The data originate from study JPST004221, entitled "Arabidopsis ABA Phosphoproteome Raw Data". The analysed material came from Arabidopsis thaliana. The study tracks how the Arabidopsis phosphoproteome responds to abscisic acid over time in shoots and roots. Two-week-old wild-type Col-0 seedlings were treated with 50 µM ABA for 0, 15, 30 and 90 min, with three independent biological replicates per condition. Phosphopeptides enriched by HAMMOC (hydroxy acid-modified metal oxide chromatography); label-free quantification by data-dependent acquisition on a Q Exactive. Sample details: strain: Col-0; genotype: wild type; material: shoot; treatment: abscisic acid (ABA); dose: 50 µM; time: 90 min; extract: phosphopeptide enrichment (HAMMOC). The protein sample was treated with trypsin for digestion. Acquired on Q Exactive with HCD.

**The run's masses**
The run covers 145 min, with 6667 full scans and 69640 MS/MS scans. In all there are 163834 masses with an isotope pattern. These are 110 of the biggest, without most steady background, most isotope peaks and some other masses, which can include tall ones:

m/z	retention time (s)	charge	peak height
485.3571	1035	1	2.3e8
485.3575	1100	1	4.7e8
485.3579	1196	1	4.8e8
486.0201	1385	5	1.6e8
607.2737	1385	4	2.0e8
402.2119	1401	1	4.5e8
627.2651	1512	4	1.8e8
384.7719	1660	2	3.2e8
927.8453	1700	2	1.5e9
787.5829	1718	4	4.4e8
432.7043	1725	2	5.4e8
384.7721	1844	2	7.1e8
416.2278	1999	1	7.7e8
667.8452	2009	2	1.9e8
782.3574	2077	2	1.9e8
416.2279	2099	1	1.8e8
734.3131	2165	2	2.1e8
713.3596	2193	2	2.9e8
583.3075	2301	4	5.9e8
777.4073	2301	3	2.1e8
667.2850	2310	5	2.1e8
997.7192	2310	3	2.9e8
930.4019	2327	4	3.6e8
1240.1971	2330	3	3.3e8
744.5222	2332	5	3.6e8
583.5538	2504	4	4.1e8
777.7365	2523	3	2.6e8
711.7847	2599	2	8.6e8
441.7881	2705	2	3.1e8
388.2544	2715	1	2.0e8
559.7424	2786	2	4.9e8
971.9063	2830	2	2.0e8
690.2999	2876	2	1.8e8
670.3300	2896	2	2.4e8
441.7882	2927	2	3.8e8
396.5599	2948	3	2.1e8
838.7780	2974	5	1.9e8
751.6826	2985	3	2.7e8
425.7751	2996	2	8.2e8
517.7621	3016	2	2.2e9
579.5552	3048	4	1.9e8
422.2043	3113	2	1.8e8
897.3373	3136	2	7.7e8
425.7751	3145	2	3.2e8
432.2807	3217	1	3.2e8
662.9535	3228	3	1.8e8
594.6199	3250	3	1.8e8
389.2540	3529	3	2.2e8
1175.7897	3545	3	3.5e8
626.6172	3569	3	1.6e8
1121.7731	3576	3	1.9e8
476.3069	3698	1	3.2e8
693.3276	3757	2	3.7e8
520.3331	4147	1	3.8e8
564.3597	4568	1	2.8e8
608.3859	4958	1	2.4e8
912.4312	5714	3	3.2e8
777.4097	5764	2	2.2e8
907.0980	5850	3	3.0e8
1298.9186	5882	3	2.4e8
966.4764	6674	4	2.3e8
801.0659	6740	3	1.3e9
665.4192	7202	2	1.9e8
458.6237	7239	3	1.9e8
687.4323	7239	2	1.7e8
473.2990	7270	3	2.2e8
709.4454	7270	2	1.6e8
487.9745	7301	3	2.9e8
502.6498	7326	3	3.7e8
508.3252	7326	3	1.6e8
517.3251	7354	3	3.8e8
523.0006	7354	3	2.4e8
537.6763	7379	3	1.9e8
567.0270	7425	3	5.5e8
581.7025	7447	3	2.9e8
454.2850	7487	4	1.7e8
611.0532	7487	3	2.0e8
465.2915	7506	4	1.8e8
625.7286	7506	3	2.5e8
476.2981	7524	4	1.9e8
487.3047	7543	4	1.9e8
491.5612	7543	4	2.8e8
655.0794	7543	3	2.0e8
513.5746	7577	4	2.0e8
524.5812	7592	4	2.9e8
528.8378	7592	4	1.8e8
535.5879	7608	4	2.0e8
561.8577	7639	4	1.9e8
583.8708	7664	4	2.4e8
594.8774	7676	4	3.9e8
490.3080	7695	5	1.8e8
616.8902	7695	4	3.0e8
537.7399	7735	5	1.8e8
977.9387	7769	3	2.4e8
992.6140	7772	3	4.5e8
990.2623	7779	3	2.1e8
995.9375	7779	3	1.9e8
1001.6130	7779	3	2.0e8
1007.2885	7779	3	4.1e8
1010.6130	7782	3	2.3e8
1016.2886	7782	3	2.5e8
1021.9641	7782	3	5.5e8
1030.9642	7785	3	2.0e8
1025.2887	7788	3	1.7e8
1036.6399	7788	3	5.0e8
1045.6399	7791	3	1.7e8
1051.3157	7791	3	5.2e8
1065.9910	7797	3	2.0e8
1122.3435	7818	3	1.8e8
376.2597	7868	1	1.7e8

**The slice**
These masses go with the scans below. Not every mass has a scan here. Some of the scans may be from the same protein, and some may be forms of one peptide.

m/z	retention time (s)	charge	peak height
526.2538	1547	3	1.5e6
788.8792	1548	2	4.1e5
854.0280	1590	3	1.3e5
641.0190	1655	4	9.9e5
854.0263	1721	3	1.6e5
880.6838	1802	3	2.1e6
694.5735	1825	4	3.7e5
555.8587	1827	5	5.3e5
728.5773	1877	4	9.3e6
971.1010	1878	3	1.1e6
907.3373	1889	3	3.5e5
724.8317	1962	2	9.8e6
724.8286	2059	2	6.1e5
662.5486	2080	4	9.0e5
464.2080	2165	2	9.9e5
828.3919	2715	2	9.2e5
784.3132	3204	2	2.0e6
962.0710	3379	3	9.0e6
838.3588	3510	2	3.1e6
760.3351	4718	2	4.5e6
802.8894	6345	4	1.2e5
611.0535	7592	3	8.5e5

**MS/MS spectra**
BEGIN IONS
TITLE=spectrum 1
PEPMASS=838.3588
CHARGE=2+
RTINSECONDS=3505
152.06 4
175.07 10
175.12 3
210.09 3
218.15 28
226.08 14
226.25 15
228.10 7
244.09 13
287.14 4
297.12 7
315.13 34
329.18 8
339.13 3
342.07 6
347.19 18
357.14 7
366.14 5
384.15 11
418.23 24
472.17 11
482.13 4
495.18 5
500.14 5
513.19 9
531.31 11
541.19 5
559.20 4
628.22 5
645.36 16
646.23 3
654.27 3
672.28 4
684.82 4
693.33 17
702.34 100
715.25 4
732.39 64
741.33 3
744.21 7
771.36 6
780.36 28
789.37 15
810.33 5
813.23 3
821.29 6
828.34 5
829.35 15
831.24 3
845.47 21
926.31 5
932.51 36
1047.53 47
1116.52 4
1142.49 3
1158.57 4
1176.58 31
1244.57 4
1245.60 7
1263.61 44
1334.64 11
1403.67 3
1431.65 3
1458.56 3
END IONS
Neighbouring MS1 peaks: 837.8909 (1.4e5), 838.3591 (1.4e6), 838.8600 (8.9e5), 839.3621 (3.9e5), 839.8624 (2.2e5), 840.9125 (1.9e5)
Plausible peptides: {"SSS(+79.97)ASEDSISNLAEAK": 0.98}
Protein: non-specific serine/threonine protein kinase (Q9MAI7)
Marked peaks: 218.15 -> y2, 347.19 -> y3, 418.23 -> y4, 531.31 -> y5, 645.36 -> y6, 732.39 -> y7, 845.47 -> y8, 932.51 -> y9, 1047.53 -> y10, 1176.58 -> y11, 1263.61 -> y12, 1334.64 -> y13, 175.07 -> b2, 342.07 -> b3, 500.14 -> b5, 744.21 -> b7, 831.24 -> b8, 1458.56 -> b14, 329.18 -> y3-H2O, 1158.57 -> y11-H2O, 1245.60 -> y12-H2O, 1403.67 -> y14-H3PO4, 702.34 -> y14-H3PO4^2+, 244.09 -> b3-H3PO4, 315.13 -> b4-H3PO4, 482.13 -> b5-H2O, 646.23 -> b7-H3PO4, 813.23 -> b8-H2O, 926.31 -> b9-H2O, 789.37 -> parent-H3PO4^2+, 829.35 -> parent-H2O^2+

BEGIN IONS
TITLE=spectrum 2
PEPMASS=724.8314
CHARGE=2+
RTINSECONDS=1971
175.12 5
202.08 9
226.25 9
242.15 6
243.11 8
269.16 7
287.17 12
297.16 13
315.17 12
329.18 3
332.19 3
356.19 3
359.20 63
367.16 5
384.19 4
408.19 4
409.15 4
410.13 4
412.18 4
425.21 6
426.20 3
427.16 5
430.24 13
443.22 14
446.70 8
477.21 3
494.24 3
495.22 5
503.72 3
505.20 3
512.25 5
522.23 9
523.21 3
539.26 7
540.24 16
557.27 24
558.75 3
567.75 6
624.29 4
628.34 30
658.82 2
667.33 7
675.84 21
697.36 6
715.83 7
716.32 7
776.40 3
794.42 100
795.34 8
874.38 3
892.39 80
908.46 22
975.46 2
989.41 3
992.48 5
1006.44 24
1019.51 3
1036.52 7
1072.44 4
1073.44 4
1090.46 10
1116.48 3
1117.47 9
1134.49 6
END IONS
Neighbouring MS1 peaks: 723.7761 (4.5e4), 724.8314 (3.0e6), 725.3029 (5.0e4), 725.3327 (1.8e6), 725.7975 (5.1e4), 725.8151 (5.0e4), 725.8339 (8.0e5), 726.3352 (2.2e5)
Plausible peptides: {"GGSLQNPS(+79.97)PTAPSR": 0.99}
Protein: DUF7725 domain-containing protein (At5g53620, A0A178UAS7)
Marked peaks: 175.12 -> y1, 359.20 -> y3, 430.24 -> y4, 628.34 -> y6, 795.34 -> y7, 892.39 -> y8, 446.70 -> y8^2+, 1006.44 -> y9, 503.72 -> y9^2+, 1134.49 -> y10, 567.75 -> y10^2+, 624.29 -> y11^2+, 202.08 -> b3, 315.17 -> b4, 443.22 -> b5, 557.27 -> b6, 1090.46 -> b11, 697.36 -> y7-H3PO4, 794.42 -> y8-H3PO4, 874.38 -> y8-H2O, 908.46 -> y9-H3PO4, 989.41 -> y9-NH3, 1036.52 -> y10-H3PO4, 1116.48 -> y10-H2O, 1117.47 -> y10-NH3, 558.75 -> y10-H2O^2+, 297.16 -> b4-H2O, 425.21 -> b5-H2O, 426.20 -> b5-NH3, 539.26 -> b6-H2O, 540.24 -> b6-NH3, 992.48 -> b11-H3PO4, 1072.44 -> b11-H2O, 1073.44 -> b11-NH3, 287.17 -> a4, 675.84 -> parent-H3PO4^2+, 715.83 -> parent-H2O^2+, 716.32 -> parent-NH3^2+, 242.15 -> int. LQ, 243.11 -> int. QN, 329.18 -> int. SLQ, 356.19 -> int. LQN

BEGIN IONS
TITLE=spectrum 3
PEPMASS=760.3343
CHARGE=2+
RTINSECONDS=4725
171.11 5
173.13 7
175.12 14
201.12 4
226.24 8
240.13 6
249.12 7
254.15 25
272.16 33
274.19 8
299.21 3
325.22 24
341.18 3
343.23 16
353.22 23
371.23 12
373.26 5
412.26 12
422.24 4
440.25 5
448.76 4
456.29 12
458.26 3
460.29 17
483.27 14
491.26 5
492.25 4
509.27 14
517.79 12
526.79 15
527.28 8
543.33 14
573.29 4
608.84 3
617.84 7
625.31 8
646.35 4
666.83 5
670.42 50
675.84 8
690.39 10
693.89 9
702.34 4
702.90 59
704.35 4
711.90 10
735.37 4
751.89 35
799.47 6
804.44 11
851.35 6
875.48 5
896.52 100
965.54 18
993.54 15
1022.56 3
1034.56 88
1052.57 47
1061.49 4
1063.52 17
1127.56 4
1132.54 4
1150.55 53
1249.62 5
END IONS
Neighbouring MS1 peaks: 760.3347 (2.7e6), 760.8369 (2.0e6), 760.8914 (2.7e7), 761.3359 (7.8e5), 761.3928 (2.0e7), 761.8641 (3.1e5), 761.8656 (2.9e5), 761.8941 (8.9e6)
Plausible peptides: {"EFSS(+79.97)NANFSPLAR": 0.60, "EFS(+79.97)SNANFSPLAR": 0.30}
These differ only in where the modification sits.
Protein: non-specific serine/threonine protein kinase (Q9MAI7)
Marked peaks (top candidate): 175.12 -> y1, 456.29 -> y4, 543.33 -> y5, 690.39 -> y6, 804.44 -> y7, 875.48 -> y8, 573.29 -> y11-H3PO4^2+, 249.12 -> a2

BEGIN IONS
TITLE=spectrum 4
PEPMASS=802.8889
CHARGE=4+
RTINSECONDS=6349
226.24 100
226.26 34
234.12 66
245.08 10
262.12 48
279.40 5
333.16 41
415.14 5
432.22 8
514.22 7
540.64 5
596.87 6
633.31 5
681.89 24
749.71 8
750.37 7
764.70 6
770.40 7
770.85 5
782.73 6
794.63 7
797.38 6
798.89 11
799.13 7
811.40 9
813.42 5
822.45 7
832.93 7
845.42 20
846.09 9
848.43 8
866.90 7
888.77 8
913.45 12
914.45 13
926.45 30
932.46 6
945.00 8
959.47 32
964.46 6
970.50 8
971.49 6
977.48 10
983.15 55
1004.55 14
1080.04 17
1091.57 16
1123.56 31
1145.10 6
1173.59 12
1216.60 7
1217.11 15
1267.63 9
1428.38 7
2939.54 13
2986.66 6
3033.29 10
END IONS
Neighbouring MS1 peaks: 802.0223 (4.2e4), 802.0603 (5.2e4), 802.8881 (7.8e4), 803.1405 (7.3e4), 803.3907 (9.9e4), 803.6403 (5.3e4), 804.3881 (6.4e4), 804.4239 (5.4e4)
Plausible peptides: {"NFAVDETSVSGYIYHQLLGHEVEAQM(+15.99)VR": 0.90}
Protein: Regulator of nonsense transcripts 1 homolog (UPF1, Q9FJR0)
Marked peaks: 848.43 -> y7, 977.48 -> y8, 913.45 -> y15^2+, 1080.04 -> y18^2+, 1123.56 -> y19^2+, 1216.60 -> y21^2+, 811.40 -> y21^3+, 926.45 -> y24^3+, 959.47 -> y25^3+, 983.15 -> y26^3+, 262.12 -> b2, 333.16 -> b3, 432.22 -> b4, 234.12 -> a2, 245.08 -> int. DE, 1217.11 -> y21^2+ M+1

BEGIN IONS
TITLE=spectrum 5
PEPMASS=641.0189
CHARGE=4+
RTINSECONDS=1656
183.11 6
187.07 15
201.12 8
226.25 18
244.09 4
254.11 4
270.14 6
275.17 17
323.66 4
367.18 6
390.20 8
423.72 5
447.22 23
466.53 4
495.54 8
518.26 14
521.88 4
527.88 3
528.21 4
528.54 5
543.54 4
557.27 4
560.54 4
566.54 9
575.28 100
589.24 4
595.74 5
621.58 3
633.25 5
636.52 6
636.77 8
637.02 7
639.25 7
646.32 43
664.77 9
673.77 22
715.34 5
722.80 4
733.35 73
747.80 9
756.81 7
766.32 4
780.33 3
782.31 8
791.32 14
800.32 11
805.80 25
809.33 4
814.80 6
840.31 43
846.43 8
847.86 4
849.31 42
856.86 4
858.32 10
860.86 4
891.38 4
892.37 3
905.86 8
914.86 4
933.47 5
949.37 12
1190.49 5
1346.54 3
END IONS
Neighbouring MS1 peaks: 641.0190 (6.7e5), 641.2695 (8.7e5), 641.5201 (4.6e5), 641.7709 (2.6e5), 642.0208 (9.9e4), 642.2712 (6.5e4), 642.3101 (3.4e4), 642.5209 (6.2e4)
Plausible peptides: {"GEGGAAADHHSEASS(+79.97)PSSLSAGAGN(+0.98)GAK": 0.80, "other": 0.20}
Protein: Regulator of nonsense transcripts 1 homolog (UPF1, Q9FJR0), if the peptide is right
Marked peaks: 275.17 -> y3, 390.20 -> y4, 447.22 -> y5, 518.26 -> y6, 575.28 -> y7, 646.32 -> y8, 323.66 -> y8^2+, 733.35 -> y9, 367.18 -> y9^2+, 846.43 -> y10, 423.72 -> y10^2+, 933.47 -> y11, 187.07 -> b2, 244.09 -> b3, 766.32 -> b9, 1190.49 -> b13, 595.74 -> b13^2+, 639.25 -> b14^2+, 814.80 -> b17^2+, 543.54 -> b17^3+, 858.32 -> b18^2+, 914.86 -> b19^2+, 201.12 -> y2-NH3, 715.34 -> y9-H2O, 1346.54 -> b15-H3PO4, 673.77 -> b15-H3PO4^2+, 805.80 -> b17-H2O^2+, 809.33 -> b18-H3PO4^2+, 849.31 -> b18-H2O^2+, 905.86 -> b19-H2O^2+, 949.37 -> b20-H2O^2+, 636.52 -> parent-H2O^4+, 636.77 -> parent-NH3^4+, 637.02 -> parent-NH3^4+ M+1

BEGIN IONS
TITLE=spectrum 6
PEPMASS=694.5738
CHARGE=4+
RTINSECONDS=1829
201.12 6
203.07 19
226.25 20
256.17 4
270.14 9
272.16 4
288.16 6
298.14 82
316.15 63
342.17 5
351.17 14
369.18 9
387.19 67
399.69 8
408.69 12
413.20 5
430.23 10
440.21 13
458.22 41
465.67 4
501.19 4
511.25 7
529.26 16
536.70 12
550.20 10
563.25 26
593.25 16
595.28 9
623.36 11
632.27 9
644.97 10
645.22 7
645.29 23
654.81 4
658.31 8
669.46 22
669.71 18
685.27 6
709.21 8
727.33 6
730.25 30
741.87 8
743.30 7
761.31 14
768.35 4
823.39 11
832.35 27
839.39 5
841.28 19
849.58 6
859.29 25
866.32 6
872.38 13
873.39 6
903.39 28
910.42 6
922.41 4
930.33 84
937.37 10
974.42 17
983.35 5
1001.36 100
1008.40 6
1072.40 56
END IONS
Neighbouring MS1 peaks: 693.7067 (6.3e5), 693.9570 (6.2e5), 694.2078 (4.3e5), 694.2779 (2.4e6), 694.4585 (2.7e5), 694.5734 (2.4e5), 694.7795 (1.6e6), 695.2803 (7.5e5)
Plausible peptides: {"HHVSGQTSVVPYHNY(+79.97)QSGPGSGSGKK": 0.15, "HHVS(+79.97)GQTSVVPYHNYQSGPGSGSGKK": 0.10, "HHVSGQTS(+79.97)VVPYHNYQSGPGSGSGKK": 0.10, "HHVSGQTSVVPY(+79.97)HNYQSGPGSGSGKK": 0.05, "other": 0.60}
These differ only in where the modification sits.
Protein: FHA domain-containing protein FHA2 (FHA2, Q9SFV2), if the peptide is right
Marked peaks (top candidate): 872.38 -> y16^2+, 408.69 -> b8-H2O^2+, 458.22 -> b9-H2O^2+

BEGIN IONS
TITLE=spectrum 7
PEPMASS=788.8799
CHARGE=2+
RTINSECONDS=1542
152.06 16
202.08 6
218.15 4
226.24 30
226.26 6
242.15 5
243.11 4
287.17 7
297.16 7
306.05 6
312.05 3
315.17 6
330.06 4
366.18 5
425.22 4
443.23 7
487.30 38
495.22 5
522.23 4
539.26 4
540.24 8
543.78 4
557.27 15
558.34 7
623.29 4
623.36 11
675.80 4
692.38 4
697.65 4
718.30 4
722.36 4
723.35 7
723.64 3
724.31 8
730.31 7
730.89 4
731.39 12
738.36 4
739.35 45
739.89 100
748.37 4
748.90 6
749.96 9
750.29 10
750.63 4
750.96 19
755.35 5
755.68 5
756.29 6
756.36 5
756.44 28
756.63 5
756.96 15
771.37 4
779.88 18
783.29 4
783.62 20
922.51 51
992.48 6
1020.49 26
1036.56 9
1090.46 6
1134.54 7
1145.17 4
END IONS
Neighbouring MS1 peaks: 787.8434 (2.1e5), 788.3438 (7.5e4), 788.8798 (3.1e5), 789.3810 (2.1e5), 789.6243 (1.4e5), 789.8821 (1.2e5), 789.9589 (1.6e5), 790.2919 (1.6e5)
Compared with scan 2, the neutral mass is about 128.10 Da heavier. Recurring here: that scan's b3, b4, b5, b6 and b11. Shifted by that mass: that scan's y3 to 487.30 (y4 here), y4 to 558.34 (y5 here), y6 to 756.44 (y7 here), y8 to 1020.49 (y9 here), y9 to 1134.54 (y10 here).
Plausible peptides: {"GGSLQNPS(+79.97)PTAPSRK": 0.99}
Protein: DUF7725 domain-containing protein (At5g53620, A0A178UAS7)
Marked peaks: 487.30 -> y4, 558.34 -> y5, 756.44 -> y7, 1020.49 -> y9, 1134.54 -> y10, 202.08 -> b3, 315.17 -> b4, 443.23 -> b5, 557.27 -> b6, 1090.46 -> b11, 922.51 -> y9-H3PO4, 1036.56 -> y10-H3PO4, 623.29 -> y11-NH3^2+, 297.16 -> b4-H2O, 425.22 -> b5-H2O, 539.26 -> b6-H2O, 540.24 -> b6-NH3, 723.35 -> b8-H3PO4, 992.48 -> b11-H3PO4, 287.17 -> a4, 739.89 -> parent-H3PO4^2+, 779.88 -> parent-H2O^2+, 242.15 -> int. LQ, 243.11 -> int. QN

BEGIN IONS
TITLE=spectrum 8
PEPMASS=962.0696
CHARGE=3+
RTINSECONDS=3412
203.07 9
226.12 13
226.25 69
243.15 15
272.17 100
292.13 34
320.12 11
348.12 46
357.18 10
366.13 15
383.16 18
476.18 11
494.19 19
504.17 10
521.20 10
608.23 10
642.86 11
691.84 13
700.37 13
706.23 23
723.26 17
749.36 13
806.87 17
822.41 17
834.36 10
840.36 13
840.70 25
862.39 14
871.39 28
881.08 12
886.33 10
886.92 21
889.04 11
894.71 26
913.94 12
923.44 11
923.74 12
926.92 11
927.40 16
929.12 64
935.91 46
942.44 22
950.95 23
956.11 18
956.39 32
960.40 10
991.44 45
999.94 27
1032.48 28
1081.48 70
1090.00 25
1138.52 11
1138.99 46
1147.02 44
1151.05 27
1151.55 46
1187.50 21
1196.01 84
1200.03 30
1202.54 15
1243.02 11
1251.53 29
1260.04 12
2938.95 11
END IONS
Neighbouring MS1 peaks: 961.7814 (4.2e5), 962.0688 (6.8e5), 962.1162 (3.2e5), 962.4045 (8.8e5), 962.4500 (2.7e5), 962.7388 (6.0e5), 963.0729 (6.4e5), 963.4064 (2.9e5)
Plausible peptides: {"DSYQNDYQEEDDSSGSGTVVIRS(+79.97)PR": 0.85, "DSYQNDYQEEDDS(+79.97)SGSGTVVIRSPR": 0.05}
These differ only in where the modification sits.
Protein: non-specific serine/threonine protein kinase (Q9MAI7)
Marked peaks (top candidate): 272.17 -> y2, 691.84 -> y13^2+, 749.36 -> y14^2+, 806.87 -> y15^2+, 871.39 -> y16^2+, 935.91 -> y17^2+, 999.94 -> y18^2+, 1081.48 -> y19^2+, 1138.99 -> y20^2+, 1196.01 -> y21^2+, 1260.04 -> y22^2+, 840.36 -> y22^3+, 894.71 -> y23^3+, 203.07 -> b2, 366.13 -> b3, 494.19 -> b4, 608.23 -> b5, 723.26 -> b6, 886.33 -> b7, 642.86 -> y13-H3PO4^2+, 700.37 -> y14-H3PO4^2+, 822.41 -> y16-H3PO4^2+, 862.39 -> y16-H2O^2+, 886.92 -> y17-H3PO4^2+, 926.92 -> y17-H2O^2+, 927.40 -> y17-NH3^2+, 950.95 -> y18-H3PO4^2+, 991.44 -> y18-NH3^2+, 1032.48 -> y19-H3PO4^2+, 1090.00 -> y20-H3PO4^2+, 1147.02 -> y21-H3PO4^2+, 1187.50 -> y21-NH3^2+, 1251.53 -> y22-NH3^2+, 348.12 -> b3-H2O, 476.18 -> b4-H2O, 706.23 -> b6-NH3, 956.39 -> parent-NH3^3+, 292.13 -> int. YQ, 521.20 -> int. YQND, 840.70 -> y22^3+ M+1

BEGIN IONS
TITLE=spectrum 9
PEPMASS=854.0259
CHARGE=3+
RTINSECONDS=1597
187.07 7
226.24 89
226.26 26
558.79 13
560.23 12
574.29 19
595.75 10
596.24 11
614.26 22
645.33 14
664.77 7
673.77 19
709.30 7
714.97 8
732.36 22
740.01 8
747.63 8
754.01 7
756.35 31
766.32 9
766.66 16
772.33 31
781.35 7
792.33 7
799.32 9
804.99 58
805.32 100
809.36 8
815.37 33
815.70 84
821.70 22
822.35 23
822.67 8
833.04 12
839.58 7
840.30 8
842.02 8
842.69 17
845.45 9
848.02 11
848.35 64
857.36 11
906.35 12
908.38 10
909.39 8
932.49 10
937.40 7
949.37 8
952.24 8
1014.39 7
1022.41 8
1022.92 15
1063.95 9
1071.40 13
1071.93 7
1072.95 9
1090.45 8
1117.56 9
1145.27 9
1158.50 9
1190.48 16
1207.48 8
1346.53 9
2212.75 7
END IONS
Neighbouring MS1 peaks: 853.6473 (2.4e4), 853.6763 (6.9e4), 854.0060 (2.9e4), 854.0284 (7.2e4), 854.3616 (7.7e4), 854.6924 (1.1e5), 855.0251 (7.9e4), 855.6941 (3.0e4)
Plausible peptides: {"GEGGAAADHHSEASS(+79.97)PSSLSAGAGNGAK": 0.80, "GEGGAAADHHSEAS(+79.97)SPSSLSAGAGNGAK": 0.10}
These differ only in where the modification sits.
Protein: Regulator of nonsense transcripts 1 homolog (UPF1, Q9FJR0)
Marked peaks (top candidate): 574.29 -> y7, 645.33 -> y8, 732.36 -> y9, 845.45 -> y10, 932.49 -> y11, 558.79 -> y13^2+, 187.07 -> b2, 766.32 -> b9, 560.23 -> b12^2+, 1190.48 -> b13, 595.75 -> b13^2+, 1022.41 -> b22^2+, 1207.48 -> b27^2+, 1346.53 -> b15-H3PO4, 673.77 -> b15-H3PO4^2+, 909.39 -> b20-H3PO4^2+, 949.37 -> b20-H2O^2+, 1158.50 -> b27-H3PO4^2+, 848.02 -> parent-H2O^3+, 848.35 -> parent-NH3^3+, 596.24 -> b13^2+ M+1

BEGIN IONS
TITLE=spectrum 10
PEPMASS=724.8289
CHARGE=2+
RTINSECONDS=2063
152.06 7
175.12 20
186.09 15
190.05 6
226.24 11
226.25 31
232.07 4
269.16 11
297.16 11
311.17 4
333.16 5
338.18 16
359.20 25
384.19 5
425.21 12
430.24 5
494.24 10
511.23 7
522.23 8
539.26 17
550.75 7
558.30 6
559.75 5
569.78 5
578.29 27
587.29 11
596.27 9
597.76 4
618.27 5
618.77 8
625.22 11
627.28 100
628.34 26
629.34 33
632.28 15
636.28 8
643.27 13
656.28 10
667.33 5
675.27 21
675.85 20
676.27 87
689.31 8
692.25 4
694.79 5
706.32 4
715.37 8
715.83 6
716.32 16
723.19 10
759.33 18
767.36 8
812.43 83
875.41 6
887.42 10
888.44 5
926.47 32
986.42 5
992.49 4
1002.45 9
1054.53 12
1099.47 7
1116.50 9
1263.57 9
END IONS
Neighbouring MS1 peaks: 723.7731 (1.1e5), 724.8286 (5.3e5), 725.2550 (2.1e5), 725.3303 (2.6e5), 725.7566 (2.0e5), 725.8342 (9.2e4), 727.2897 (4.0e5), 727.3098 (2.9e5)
The same precursor as scan 2, but 2 min later. A modification may sit on another residue here, which would move the fragments between the two sites. Shared peaks include that scan's y1, y3, y4 and y6.
Plausible peptides: {"GGS(+79.97)LQNPSPTAPSR": 0.99}
Protein: DUF7725 domain-containing protein (At5g53620, A0A178UAS7)
Marked peaks: 175.12 -> y1, 359.20 -> y3, 430.24 -> y4, 628.34 -> y6, 715.37 -> y7, 812.43 -> y8, 926.47 -> y9, 1054.53 -> y10, 297.16 -> b4-H3PO4, 425.21 -> b5-H3PO4, 539.26 -> b6-H3PO4, 992.49 -> b11-H3PO4, 675.85 -> parent-H3PO4^2+, 715.83 -> parent-H2O^2+, 716.32 -> parent-NH3^2+
Probable second peptide in the scan: ANFNDKYEEYR (2+), giving 186.09 -> b2, 333.16 -> b3, 338.18 -> y2, 596.27 -> y4, 759.33 -> y5, 887.42 -> y6, 1002.45 -> y7, 1116.50 -> y8, 1263.57 -> y9

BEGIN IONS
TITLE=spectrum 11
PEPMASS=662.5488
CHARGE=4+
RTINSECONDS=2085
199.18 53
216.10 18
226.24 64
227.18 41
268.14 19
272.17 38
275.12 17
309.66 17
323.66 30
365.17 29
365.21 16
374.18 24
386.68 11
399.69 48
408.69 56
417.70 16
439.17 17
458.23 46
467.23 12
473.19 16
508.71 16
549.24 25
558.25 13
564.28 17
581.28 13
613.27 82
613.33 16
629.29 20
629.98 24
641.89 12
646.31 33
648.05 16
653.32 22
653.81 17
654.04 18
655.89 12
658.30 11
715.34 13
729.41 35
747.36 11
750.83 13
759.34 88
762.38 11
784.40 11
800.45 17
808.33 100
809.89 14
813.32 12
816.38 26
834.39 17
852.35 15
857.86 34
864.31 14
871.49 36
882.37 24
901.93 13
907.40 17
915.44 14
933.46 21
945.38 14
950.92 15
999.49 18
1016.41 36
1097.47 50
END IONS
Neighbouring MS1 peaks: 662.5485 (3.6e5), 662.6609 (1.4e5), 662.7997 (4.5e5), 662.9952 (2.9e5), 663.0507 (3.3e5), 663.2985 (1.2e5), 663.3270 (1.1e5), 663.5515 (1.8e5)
Plausible peptides: {"HHVSGQTSVVPYHNYQSGPGS(+79.97)GSGK": 0.45, "HHVSGQTSVVPYHNYQSGPGSGS(+79.97)GK": 0.40, "other": 0.15}
These differ only in where the modification sits.
Protein: FHA domain-containing protein FHA2 (FHA2, Q9SFV2)
Marked peaks (top candidate): 813.32 -> y9, 808.33 -> y15^2+, 857.86 -> y16^2+, 907.40 -> y17^2+, 950.92 -> y18^2+, 275.12 -> b2, 646.31 -> b6, 323.66 -> b6^2+, 747.36 -> b7, 374.18 -> b7^2+, 834.39 -> b8, 417.70 -> b8^2+, 933.46 -> b9, 467.23 -> b9^2+, 715.34 -> y9-H3PO4, 759.34 -> y15-H3PO4^2+, 901.93 -> y18-H3PO4^2+, 365.17 -> b7-H2O^2+, 816.38 -> b8-H2O, 408.69 -> b8-H2O^2+, 915.44 -> b9-H2O, 458.23 -> b9-H2O^2+, 658.30 -> parent-NH3^4+, 216.10 -> int. QS

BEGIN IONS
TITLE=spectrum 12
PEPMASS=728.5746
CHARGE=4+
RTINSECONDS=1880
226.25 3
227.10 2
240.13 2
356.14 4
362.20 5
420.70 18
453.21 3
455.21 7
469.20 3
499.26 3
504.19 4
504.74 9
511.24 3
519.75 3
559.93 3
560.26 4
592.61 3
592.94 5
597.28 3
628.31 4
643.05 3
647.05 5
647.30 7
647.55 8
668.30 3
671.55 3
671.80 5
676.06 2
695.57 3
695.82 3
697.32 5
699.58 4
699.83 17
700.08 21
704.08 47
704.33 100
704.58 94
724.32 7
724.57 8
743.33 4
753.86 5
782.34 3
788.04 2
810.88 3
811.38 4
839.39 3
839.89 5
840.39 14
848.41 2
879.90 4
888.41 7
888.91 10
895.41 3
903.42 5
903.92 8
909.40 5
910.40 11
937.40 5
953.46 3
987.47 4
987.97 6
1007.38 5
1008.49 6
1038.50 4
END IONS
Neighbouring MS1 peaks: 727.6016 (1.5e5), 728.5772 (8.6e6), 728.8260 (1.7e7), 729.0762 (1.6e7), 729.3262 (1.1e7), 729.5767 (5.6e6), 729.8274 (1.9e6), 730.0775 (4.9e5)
Plausible peptides: {"LDSHSQNQKPEELNGQVS(+79.97)PDEHSGAK": 0.99}
Protein: DUF7725 domain-containing protein (At5g53620, A0A178UAS7)
Marked peaks: 362.20 -> y4, 499.26 -> y5, 628.31 -> y6, 743.33 -> y7, 840.39 -> y8, 420.70 -> y8^2+, 1007.38 -> y9, 504.19 -> y9^2+, 469.20 -> y13^3+, 937.40 -> y17^2+, 671.55 -> y24^4+, 453.21 -> b4, 668.30 -> b6, 782.34 -> b7, 910.40 -> b8, 1038.50 -> b9, 519.75 -> b9^2+, 697.32 -> b12^2+, 753.86 -> b13^2+, 810.88 -> b14^2+, 839.39 -> b15^2+, 559.93 -> b15^3+, 903.42 -> b16^2+, 909.40 -> y9-H3PO4, 455.21 -> y9-H3PO4^2+, 504.74 -> y10-H3PO4^2+, 597.28 -> y12-H3PO4^2+, 839.89 -> y16-H3PO4^2+, 888.41 -> y17-H3PO4^2+, 511.24 -> b9-NH3^2+, 987.47 -> b18-H3PO4^2+, 704.08 -> parent-H3PO4^4+, 724.32 -> parent-NH3^4+, 356.14 -> int. PEE, 560.26 -> b15^3+ M+1, 671.80 -> y24^4+ M+1, 704.33 -> parent-H3PO4^4+ M+1, 704.58 -> parent-H3PO4^4+ M+2, 724.57 -> parent-NH3^4+ M+1, 811.38 -> b14^2+ M+1, 888.91 -> y17-H3PO4^2+ M+1, 903.92 -> b16^2+ M+1, 987.97 -> b18-H3PO4^2+ M+1

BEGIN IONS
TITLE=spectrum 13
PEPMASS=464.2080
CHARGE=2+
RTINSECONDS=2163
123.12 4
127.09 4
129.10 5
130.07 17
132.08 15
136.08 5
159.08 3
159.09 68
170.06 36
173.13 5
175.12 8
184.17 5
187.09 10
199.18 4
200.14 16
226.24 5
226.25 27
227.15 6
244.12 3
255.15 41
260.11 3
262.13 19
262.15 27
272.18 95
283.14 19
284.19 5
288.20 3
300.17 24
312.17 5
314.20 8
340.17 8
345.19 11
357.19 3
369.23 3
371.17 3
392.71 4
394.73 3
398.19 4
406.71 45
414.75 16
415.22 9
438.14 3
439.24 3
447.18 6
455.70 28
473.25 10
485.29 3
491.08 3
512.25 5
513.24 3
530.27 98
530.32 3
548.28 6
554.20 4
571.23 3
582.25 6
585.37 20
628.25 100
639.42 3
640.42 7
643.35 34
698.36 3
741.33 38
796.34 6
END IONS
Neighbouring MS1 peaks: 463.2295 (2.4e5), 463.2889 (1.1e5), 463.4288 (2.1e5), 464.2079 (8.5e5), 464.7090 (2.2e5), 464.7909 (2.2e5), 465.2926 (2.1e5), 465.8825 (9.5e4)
Plausible peptides: {"WLGQT(+79.97)SR": 0.90, "WLGQTS(+79.97)R": 0.05}
These differ only in where the modification sits.
Protein: non-specific serine/threonine protein kinase (Q9MAI7)
Marked peaks (top candidate): 175.12 -> y1, 262.15 -> y2, 571.23 -> y4, 628.25 -> y5, 741.33 -> y6, 371.17 -> y6^2+, 300.17 -> b2, 357.19 -> b3, 345.19 -> y3-H3PO4, 473.25 -> y4-H3PO4, 554.20 -> y4-NH3, 530.27 -> y5-H3PO4, 643.35 -> y6-H3PO4, 272.18 -> a2, 415.22 -> parent-H3PO4^2+, 455.70 -> parent-NH3^2+, 159.09 -> immonium W

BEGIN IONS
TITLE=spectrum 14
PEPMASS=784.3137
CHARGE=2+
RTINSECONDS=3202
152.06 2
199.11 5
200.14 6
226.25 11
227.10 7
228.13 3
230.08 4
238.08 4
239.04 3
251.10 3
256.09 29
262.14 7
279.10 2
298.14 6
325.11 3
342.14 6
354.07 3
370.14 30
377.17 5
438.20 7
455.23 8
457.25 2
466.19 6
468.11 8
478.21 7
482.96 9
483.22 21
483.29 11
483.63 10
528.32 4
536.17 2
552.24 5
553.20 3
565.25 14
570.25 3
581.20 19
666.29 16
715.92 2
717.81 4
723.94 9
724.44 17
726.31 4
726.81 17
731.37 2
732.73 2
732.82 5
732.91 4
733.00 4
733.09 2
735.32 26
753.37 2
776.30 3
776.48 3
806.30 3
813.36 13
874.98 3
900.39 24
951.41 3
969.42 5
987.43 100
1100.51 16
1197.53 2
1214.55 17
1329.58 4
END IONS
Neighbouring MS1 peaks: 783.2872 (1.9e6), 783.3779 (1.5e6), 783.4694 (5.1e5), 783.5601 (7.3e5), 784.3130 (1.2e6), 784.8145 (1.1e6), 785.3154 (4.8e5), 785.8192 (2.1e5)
Plausible peptides: {"S(+79.97)ADNISSFTSTDDK": 0.99}
Protein: DUF7725 domain-containing protein (At5g53620, A0A178UAS7)
Marked peaks: 262.14 -> y2, 377.17 -> y3, 478.21 -> y4, 565.25 -> y5, 666.29 -> y6, 813.36 -> y7, 900.39 -> y8, 987.43 -> y9, 1100.51 -> y10, 1214.55 -> y11, 1329.58 -> y12, 239.04 -> b2, 354.07 -> b3, 468.11 -> b4, 581.20 -> b5, 969.42 -> y9-H2O, 1197.53 -> y11-NH3, 256.09 -> b3-H3PO4, 370.14 -> b4-H3PO4, 483.22 -> b5-H3PO4, 570.25 -> b6-H3PO4, 553.20 -> a5, 735.32 -> parent-H3PO4^2+, 200.14 -> int. NI-CO, 228.13 -> int. NI, 230.08 -> int. DN

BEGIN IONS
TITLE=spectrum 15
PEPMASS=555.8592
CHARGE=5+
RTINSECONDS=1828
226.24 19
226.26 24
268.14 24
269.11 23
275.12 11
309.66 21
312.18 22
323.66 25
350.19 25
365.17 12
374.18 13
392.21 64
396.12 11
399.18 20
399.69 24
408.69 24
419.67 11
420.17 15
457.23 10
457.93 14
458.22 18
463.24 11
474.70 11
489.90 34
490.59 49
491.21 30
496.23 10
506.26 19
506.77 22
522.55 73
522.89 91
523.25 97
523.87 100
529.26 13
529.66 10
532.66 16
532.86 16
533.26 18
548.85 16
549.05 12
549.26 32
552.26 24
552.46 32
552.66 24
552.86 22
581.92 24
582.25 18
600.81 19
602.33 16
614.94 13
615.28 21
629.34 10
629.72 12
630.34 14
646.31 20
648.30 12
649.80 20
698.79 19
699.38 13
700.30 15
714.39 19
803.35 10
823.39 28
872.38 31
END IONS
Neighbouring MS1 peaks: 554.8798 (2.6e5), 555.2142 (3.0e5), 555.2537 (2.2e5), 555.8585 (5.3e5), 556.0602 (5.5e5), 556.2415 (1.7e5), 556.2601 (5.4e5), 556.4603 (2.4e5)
Plausible peptides: {"HHVSGQTSVVPYHNYQSGPGSGS(+79.97)GKK": 0.55, "HHVSGQTSVVPYHNYQSGPGS(+79.97)GSGKK": 0.30}
These differ only in where the modification sits.
Protein: FHA domain-containing protein FHA2 (FHA2, Q9SFV2)
Marked peaks (top candidate): 700.30 -> y7, 399.18 -> y8^2+, 872.38 -> y16^2+, 581.92 -> y16^3+, 614.94 -> y17^3+, 275.12 -> b2, 646.31 -> b6, 323.66 -> b6^2+, 374.18 -> b7^2+, 602.33 -> y7-H3PO4, 699.38 -> y8-H3PO4, 350.19 -> y8-H3PO4^2+, 823.39 -> y16-H3PO4^2+, 365.17 -> b7-H2O^2+, 408.69 -> b8-H2O^2+, 458.22 -> b9-H2O^2+, 552.26 -> parent-H2O^5+, 552.46 -> parent-NH3^5+, 803.35 -> int. PYHNYQ, 552.66 -> parent-NH3^5+ M+1, 552.86 -> parent-NH3^5+ M+2, 615.28 -> y17^3+ M+1

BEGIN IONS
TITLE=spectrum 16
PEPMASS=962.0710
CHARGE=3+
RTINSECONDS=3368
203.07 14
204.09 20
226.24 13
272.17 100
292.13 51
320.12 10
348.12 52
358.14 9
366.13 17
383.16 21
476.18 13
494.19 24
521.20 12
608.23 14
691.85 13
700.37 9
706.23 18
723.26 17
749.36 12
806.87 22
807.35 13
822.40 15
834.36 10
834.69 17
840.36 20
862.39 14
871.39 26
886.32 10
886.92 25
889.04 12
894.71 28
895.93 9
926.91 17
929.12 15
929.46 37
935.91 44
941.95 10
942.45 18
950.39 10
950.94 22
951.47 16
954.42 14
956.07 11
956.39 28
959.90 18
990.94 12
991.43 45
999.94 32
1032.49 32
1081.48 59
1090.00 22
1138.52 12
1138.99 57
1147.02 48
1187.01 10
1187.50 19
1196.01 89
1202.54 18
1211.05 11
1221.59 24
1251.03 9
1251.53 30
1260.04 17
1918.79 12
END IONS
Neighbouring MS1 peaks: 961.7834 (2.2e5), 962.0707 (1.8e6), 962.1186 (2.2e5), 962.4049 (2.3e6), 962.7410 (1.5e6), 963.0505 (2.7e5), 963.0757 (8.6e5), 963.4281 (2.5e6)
The same precursor as scan 8. Recurring here: scan 8's y17^2+, y18^2+, y19^2+, y20^2+, y21^2+, y22^2+, y22^3+ and y23^3+.
Plausible peptides: {"DSYQNDYQEEDDSSGSGTVVIRS(+79.97)PR": 0.85, "other": 0.15}
Protein: non-specific serine/threonine protein kinase (Q9MAI7)
Marked peaks: 272.17 -> y2, 691.85 -> y13^2+, 749.36 -> y14^2+, 806.87 -> y15^2+, 871.39 -> y16^2+, 935.91 -> y17^2+, 999.94 -> y18^2+, 1081.48 -> y19^2+, 1138.99 -> y20^2+, 1196.01 -> y21^2+, 1260.04 -> y22^2+, 840.36 -> y22^3+, 894.71 -> y23^3+, 203.07 -> b2, 366.13 -> b3, 494.19 -> b4, 608.23 -> b5, 723.26 -> b6, 886.32 -> b7, 700.37 -> y14-H3PO4^2+, 822.40 -> y16-H3PO4^2+, 862.39 -> y16-H2O^2+, 886.92 -> y17-H3PO4^2+, 926.91 -> y17-H2O^2+, 990.94 -> y18-H2O^2+, 991.43 -> y18-NH3^2+, 1032.49 -> y19-H3PO4^2+, 1090.00 -> y20-H3PO4^2+, 1147.02 -> y21-H3PO4^2+, 1187.01 -> y21-H2O^2+, 1187.50 -> y21-NH3^2+, 1211.05 -> y22-H3PO4^2+, 1251.03 -> y22-H2O^2+, 1251.53 -> y22-NH3^2+, 348.12 -> b3-H2O, 476.18 -> b4-H2O, 706.23 -> b6-NH3, 956.07 -> parent-H2O^3+, 956.39 -> parent-NH3^3+, 292.13 -> int. YQ, 358.14 -> int. QND, 521.20 -> int. YQND

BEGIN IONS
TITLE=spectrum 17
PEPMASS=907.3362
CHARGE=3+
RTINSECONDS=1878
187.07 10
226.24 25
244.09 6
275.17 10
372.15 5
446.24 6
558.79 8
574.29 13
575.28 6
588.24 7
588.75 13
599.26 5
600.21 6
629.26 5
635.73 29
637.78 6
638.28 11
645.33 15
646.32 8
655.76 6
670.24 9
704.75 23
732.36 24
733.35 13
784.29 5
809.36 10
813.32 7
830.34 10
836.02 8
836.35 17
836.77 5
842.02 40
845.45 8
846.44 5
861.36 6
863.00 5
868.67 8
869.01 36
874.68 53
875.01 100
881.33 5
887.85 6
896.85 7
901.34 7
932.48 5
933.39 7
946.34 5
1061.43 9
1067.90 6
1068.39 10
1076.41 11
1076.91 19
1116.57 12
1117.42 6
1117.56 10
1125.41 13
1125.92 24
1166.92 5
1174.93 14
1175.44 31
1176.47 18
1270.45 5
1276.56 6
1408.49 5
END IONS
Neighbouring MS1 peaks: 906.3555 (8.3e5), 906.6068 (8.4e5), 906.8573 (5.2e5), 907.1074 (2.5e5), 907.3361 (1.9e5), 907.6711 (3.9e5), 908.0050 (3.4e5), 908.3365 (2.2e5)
Plausible peptides: {"GEGGAAADHHS(+79.97)EAS(+79.97)S(+79.97)PSSLSAGAGNGAK": 0.90}
Protein: Regulator of nonsense transcripts 1 homolog (UPF1, Q9FJR0)
Marked peaks: 275.17 -> y3, 446.24 -> y5, 574.29 -> y7, 645.33 -> y8, 732.36 -> y9, 845.45 -> y10, 932.48 -> y11, 558.79 -> y13^2+, 1174.93 -> y23^2+, 187.07 -> b2, 244.09 -> b3, 372.15 -> b5, 600.21 -> b12^2+, 1270.45 -> b13, 635.73 -> b13^2+, 670.24 -> b14-H3PO4^2+, 1117.42 -> b24-H3PO4^2+, 874.68 -> parent-H3PO4^3+, 901.34 -> parent-H2O^3+, 875.01 -> parent-H3PO4^3+ M+1

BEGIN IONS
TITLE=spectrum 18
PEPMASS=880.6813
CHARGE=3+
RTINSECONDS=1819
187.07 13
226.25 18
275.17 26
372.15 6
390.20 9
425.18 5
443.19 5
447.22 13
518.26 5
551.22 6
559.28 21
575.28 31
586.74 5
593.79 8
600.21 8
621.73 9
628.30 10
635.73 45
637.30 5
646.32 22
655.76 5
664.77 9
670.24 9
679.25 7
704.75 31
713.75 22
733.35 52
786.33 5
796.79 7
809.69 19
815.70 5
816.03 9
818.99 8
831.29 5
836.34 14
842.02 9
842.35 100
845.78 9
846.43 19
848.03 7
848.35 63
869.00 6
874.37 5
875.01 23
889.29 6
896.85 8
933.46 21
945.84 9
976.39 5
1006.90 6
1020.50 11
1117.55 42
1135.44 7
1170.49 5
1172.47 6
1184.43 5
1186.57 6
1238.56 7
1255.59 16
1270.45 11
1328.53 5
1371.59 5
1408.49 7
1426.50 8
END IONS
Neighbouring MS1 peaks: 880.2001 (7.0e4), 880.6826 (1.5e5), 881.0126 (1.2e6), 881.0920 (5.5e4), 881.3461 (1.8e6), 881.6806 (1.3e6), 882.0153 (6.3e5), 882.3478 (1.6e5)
Against scan 17, the neutral mass is about 79.96 Da lighter. Shared peaks include scan 17's b2, b5, b12^2+, b13, b13^2+ and y3.
Plausible peptides: {"GEGGAAADHHS(+79.97)EASS(+79.97)PSSLSAGAGNGAK": 0.75, "GEGGAAADHHS(+79.97)EAS(+79.97)SPSSLSAGAGNGAK": 0.10, "other": 0.15}
These differ only in where the modification sits.
Protein: Regulator of nonsense transcripts 1 homolog (UPF1, Q9FJR0)
Marked peaks (top candidate): 275.17 -> y3, 187.07 -> b2, 372.15 -> b5, 443.19 -> b6, 600.21 -> b12^2+, 1270.45 -> b13, 635.73 -> b13^2+, 679.25 -> b14^2+, 628.30 -> y8-NH3, 425.18 -> b6-H2O, 551.22 -> b12-H3PO4^2+, 1172.47 -> b13-H3PO4, 586.74 -> b13-H3PO4^2+, 670.24 -> b14-H2O^2+, 1426.50 -> b15-H3PO4, 713.75 -> b15-H3PO4^2+, 845.78 -> b17-H2O^2+, 889.29 -> b18-H2O^2+, 945.84 -> b19-H2O^2+, 848.03 -> parent-H3PO4^3+, 875.01 -> parent-NH3^3+

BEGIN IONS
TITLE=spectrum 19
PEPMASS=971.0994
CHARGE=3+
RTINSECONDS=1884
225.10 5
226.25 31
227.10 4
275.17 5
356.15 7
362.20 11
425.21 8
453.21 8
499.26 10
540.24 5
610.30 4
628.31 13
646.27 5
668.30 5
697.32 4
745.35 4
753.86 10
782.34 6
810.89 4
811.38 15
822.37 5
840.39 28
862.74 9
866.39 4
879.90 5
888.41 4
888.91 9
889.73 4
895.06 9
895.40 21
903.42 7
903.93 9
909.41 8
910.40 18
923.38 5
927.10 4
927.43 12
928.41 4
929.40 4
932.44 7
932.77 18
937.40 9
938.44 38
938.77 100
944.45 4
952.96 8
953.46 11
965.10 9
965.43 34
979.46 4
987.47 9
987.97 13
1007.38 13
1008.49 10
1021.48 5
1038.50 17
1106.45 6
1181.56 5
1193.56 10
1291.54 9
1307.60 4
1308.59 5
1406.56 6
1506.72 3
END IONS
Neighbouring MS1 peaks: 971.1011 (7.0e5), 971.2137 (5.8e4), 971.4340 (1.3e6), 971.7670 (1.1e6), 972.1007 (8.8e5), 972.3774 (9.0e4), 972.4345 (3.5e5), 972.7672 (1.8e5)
Same neutral mass as scan 12, in a different charge state and at about the same time. Shared peaks include scan 12's b14^2+, b16^2+, y4, y5, y6, y8, y9 and y17^2+.
Plausible peptides: {"LDSHSQNQKPEELNGQVS(+79.97)PDEHSGAK": 0.99}
Protein: DUF7725 domain-containing protein (At5g53620, A0A178UAS7)
Marked peaks: 275.17 -> y3, 362.20 -> y4, 499.26 -> y5, 628.31 -> y6, 840.39 -> y8, 1007.38 -> y9, 1106.45 -> y10, 1291.54 -> y12, 646.27 -> y12^2+, 937.40 -> y17^2+, 895.06 -> y24^3+, 453.21 -> b4, 540.24 -> b5, 668.30 -> b6, 782.34 -> b7, 910.40 -> b8, 1038.50 -> b9, 697.32 -> b12^2+, 1506.72 -> b13, 753.86 -> b13^2+, 810.89 -> b14^2+, 903.42 -> b16^2+, 952.96 -> b17^2+, 610.30 -> y6-H2O, 822.37 -> y8-H2O, 909.41 -> y9-H3PO4, 1193.56 -> y12-H3PO4, 1307.60 -> y13-H3PO4, 888.41 -> y17-H3PO4^2+, 1021.48 -> b9-NH3, 745.35 -> b13-NH3^2+, 944.45 -> b17-NH3^2+, 987.47 -> b18-H3PO4^2+, 425.21 -> a4, 938.44 -> parent-H3PO4^3+, 965.10 -> parent-H2O^3+, 965.43 -> parent-NH3^3+, 225.10 -> int. SH, 227.10 -> int. PE, 356.15 -> int. PEE, 895.40 -> y24^3+ M+1, 903.93 -> b16^2+ M+1, 938.77 -> parent-H3PO4^3+ M+1, 953.46 -> b17^2+ M+1, 987.97 -> b18-H3PO4^2+ M+1

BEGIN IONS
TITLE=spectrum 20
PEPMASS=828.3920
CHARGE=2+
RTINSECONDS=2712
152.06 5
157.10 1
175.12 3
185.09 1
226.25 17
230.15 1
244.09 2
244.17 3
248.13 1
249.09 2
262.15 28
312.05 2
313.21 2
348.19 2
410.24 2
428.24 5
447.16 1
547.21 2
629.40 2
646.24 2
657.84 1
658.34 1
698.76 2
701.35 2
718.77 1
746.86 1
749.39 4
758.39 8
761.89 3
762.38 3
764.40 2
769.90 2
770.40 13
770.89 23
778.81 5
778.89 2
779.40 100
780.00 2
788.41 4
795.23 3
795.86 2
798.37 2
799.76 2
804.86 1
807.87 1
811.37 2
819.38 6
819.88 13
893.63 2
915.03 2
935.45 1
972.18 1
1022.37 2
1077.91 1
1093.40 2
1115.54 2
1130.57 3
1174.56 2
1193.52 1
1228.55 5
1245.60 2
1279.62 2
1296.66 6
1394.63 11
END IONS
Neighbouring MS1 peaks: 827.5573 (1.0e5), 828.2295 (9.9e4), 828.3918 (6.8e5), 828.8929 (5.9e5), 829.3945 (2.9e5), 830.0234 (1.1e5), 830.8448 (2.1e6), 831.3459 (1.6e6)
Plausible peptides: {"RRDSEES(+79.97)LLLDSR": 0.75, "RRDS(+79.97)EESLLLDSR": 0.25}
These differ only in where the modification sits.
Protein: Folate-biopterin transporter 1, chloroplastic (At2g32040, Q9SKZ5)
Marked peaks (top candidate): 175.12 -> y1, 262.15 -> y2, 1228.55 -> y10, 313.21 -> b2, 428.24 -> b3, 1394.63 -> b11, 1130.57 -> y10-H3PO4, 1245.60 -> y11-H3PO4, 701.35 -> y12-H3PO4^2+, 1296.66 -> b11-H3PO4, 779.40 -> parent-H3PO4^2+, 819.38 -> parent-H2O^2+, 819.88 -> parent-NH3^2+

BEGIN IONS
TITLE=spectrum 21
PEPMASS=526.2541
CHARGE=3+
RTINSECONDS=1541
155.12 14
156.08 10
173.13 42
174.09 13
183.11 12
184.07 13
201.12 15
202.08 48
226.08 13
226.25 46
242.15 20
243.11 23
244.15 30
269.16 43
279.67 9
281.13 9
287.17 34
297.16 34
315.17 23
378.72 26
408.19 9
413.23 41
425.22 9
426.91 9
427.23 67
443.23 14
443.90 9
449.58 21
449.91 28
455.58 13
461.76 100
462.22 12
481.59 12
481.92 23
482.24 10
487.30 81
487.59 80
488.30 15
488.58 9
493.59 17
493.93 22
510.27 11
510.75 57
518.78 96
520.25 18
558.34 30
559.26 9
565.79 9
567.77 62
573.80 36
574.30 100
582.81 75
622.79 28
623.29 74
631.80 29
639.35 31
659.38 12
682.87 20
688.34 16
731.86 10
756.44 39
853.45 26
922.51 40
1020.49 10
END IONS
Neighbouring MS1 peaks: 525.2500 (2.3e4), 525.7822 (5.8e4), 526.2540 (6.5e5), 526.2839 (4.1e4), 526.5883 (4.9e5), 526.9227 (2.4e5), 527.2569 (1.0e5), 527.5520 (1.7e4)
The same neutral mass as scan 7, in a different charge state and at about the same time. The peaks in common include scan 7's b3, b4, b5, y4, y5, y7 and y9.
Plausible peptides: {"GGSLQNPS(+79.97)PTAPSRK": 0.99}
Protein: DUF7725 domain-containing protein (At5g53620, A0A178UAS7)
Marked peaks: 487.30 -> y4, 244.15 -> y4^2+, 558.34 -> y5, 279.67 -> y5^2+, 659.38 -> y6, 756.44 -> y7, 378.72 -> y7^2+, 462.22 -> y8^2+, 1020.49 -> y9, 510.75 -> y9^2+, 567.77 -> y10^2+, 631.80 -> y11^2+, 688.34 -> y12^2+, 731.86 -> y13^2+, 202.08 -> b3, 315.17 -> b4, 443.23 -> b5, 413.23 -> y8-H3PO4^2+, 922.51 -> y9-H3PO4, 461.76 -> y9-H3PO4^2+, 518.78 -> y10-H3PO4^2+, 559.26 -> y10-NH3^2+, 582.81 -> y11-H3PO4^2+, 622.79 -> y11-H2O^2+, 623.29 -> y11-NH3^2+, 639.35 -> y12-H3PO4^2+, 682.87 -> y13-H3PO4^2+, 184.07 -> b3-H2O, 297.16 -> b4-H2O, 425.22 -> b5-H2O, 174.09 -> a3, 287.17 -> a4, 493.59 -> parent-H3PO4^3+, 520.25 -> parent-H2O^3+, 173.13 -> int. SL-CO, 183.11 -> int. SL-H2O, 201.12 -> int. SL, 242.15 -> int. LQ, 243.11 -> int. QN, 493.93 -> parent-H3PO4^3+ M+1

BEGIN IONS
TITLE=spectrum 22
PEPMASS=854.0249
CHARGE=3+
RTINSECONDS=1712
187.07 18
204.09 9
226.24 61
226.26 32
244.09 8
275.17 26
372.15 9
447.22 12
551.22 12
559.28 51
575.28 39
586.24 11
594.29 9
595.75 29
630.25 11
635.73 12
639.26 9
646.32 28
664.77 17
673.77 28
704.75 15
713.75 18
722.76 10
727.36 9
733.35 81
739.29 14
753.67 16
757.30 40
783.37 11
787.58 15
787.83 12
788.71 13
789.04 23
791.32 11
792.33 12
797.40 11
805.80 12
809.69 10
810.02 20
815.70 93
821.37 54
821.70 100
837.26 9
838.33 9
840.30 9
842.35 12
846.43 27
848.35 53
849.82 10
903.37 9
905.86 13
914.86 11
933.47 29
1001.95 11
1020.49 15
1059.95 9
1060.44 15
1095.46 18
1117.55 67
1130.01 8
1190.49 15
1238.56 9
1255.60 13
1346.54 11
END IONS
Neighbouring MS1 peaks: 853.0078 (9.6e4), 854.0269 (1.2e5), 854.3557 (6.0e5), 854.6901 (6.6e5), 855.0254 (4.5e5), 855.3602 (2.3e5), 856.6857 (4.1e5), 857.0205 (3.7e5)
Against scan 17, the neutral mass is about 159.93 Da lighter. Recurring here: that scan's b2, b3, b5 and y3.
Plausible peptides: {"GEGGAAADHHSEASS(+79.97)PSSLSAGAGNGAK": 0.50, "GEGGAAADHHSEAS(+79.97)SPSSLSAGAGNGAK": 0.15, "GEGGAAADHHS(+79.97)EASSPSSLSAGAGNGAK": 0.15, "other": 0.20}
These differ only in where the modification sits.
Protein: Regulator of nonsense transcripts 1 homolog (UPF1, Q9FJR0)
Marked peaks (top candidate): 275.17 -> y3, 187.07 -> b2, 244.09 -> b3, 372.15 -> b5, 903.37 -> b10, 1190.49 -> b13, 595.75 -> b13^2+, 639.26 -> b14^2+, 722.76 -> b15^2+, 914.86 -> b19^2+, 551.22 -> b12-H2O^2+, 630.25 -> b14-H2O^2+, 1346.54 -> b15-H3PO4, 673.77 -> b15-H3PO4^2+, 713.75 -> b15-H2O^2+, 805.80 -> b17-H2O^2+, 905.86 -> b19-H2O^2+, 821.37 -> parent-H3PO4^3+, 848.35 -> parent-NH3^3+, 821.70 -> parent-H3PO4^3+ M+1

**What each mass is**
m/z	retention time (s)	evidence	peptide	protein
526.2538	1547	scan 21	GGSLQNPS(+79.97)PTAPSRK	DUF7725 domain-containing protein (A0A178UAS7)
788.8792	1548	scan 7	GGSLQNPS(+79.97)PTAPSRK	DUF7725 domain-containing protein (A0A178UAS7)
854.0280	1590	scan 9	GEGGAAADHHSEASS(+79.97)PSSLSAGAGNGAK (site uncertain)	UPF1
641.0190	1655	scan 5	GEGGAAADHHSEASS(+79.97)PSSLSAGAGN(+0.98)GAK (uncertain)	UPF1, if the peptide is right
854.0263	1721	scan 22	GEGGAAADHHSEASS(+79.97)PSSLSAGAGNGAK (site uncertain)	UPF1
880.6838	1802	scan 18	GEGGAAADHHS(+79.97)EASS(+79.97)PSSLSAGAGNGAK (site uncertain)	UPF1
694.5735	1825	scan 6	HHVSGQTSVVPYHNY(+79.97)QSGPGSGSGKK (only a guess)	FHA2, if the peptide is right
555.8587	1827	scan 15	HHVSGQTSVVPYHNYQSGPGSGS(+79.97)GKK (site uncertain)	FHA2
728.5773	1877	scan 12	LDSHSQNQKPEELNGQVS(+79.97)PDEHSGAK	DUF7725 domain-containing protein (A0A178UAS7)
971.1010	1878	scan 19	LDSHSQNQKPEELNGQVS(+79.97)PDEHSGAK	DUF7725 domain-containing protein (A0A178UAS7)
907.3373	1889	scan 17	GEGGAAADHHS(+79.97)EAS(+79.97)S(+79.97)PSSLSAGAGNGAK	UPF1
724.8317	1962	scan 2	GGSLQNPS(+79.97)PTAPSR	DUF7725 domain-containing protein (A0A178UAS7)
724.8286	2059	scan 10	GGS(+79.97)LQNPSPTAPSR	DUF7725 domain-containing protein (A0A178UAS7)
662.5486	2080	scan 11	HHVSGQTSVVPYHNYQSGPGS(+79.97)GSGK (site uncertain)	FHA2
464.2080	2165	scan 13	WLGQT(+79.97)SR (site uncertain)	non-specific serine/threonine protein kinase (Q9MAI7)
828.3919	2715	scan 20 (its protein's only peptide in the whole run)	RRDSEES(+79.97)LLLDSR (site uncertain)	At2g32040 (rests on one peptide)
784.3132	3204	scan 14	S(+79.97)ADNISSFTSTDDK	DUF7725 domain-containing protein (A0A178UAS7)
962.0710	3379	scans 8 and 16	DSYQNDYQEEDDSSGSGTVVIRS(+79.97)PR	non-specific serine/threonine protein kinase (Q9MAI7)
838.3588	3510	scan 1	SSS(+79.97)ASEDSISNLAEAK	non-specific serine/threonine protein kinase (Q9MAI7)
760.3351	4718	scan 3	EFSS(+79.97)NANFSPLAR (site uncertain)	non-specific serine/threonine protein kinase (Q9MAI7)
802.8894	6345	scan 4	NFAVDETSVSGYIYHQLLGHEVEAQM(+15.99)VR	UPF1
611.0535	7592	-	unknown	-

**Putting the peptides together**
- Scans 1, 3, 8, 13 and 16: 4 peptides of non-specific serine/threonine protein kinase (Q9MAI7). These scans cover residues 408-432, 487-502, 661-673 and 679-685 of its 690 residues.
- Scans 2, 7, 10, 12, 14, 19 and 21: 4 peptides of DUF7725 domain-containing protein (At5g53620, A0A178UAS7). These scans cover residues 13-27, 341-354 and 503-528 of its 682 residues.
- Scans 4, 9, 17, 18 and 22: 2 peptides of Regulator of nonsense transcripts 1 homolog (UPF1, Q9FJR0). These scans cover residues 62-89 and 447-474 of its 1254 residues. Scan 5 may belong here too.
- Scans 11 and 15: 2 peptides of FHA domain-containing protein FHA2 (FHA2, Q9SFV2). These scans cover residues 129-154 of its 320 residues. Scan 6 may belong here too.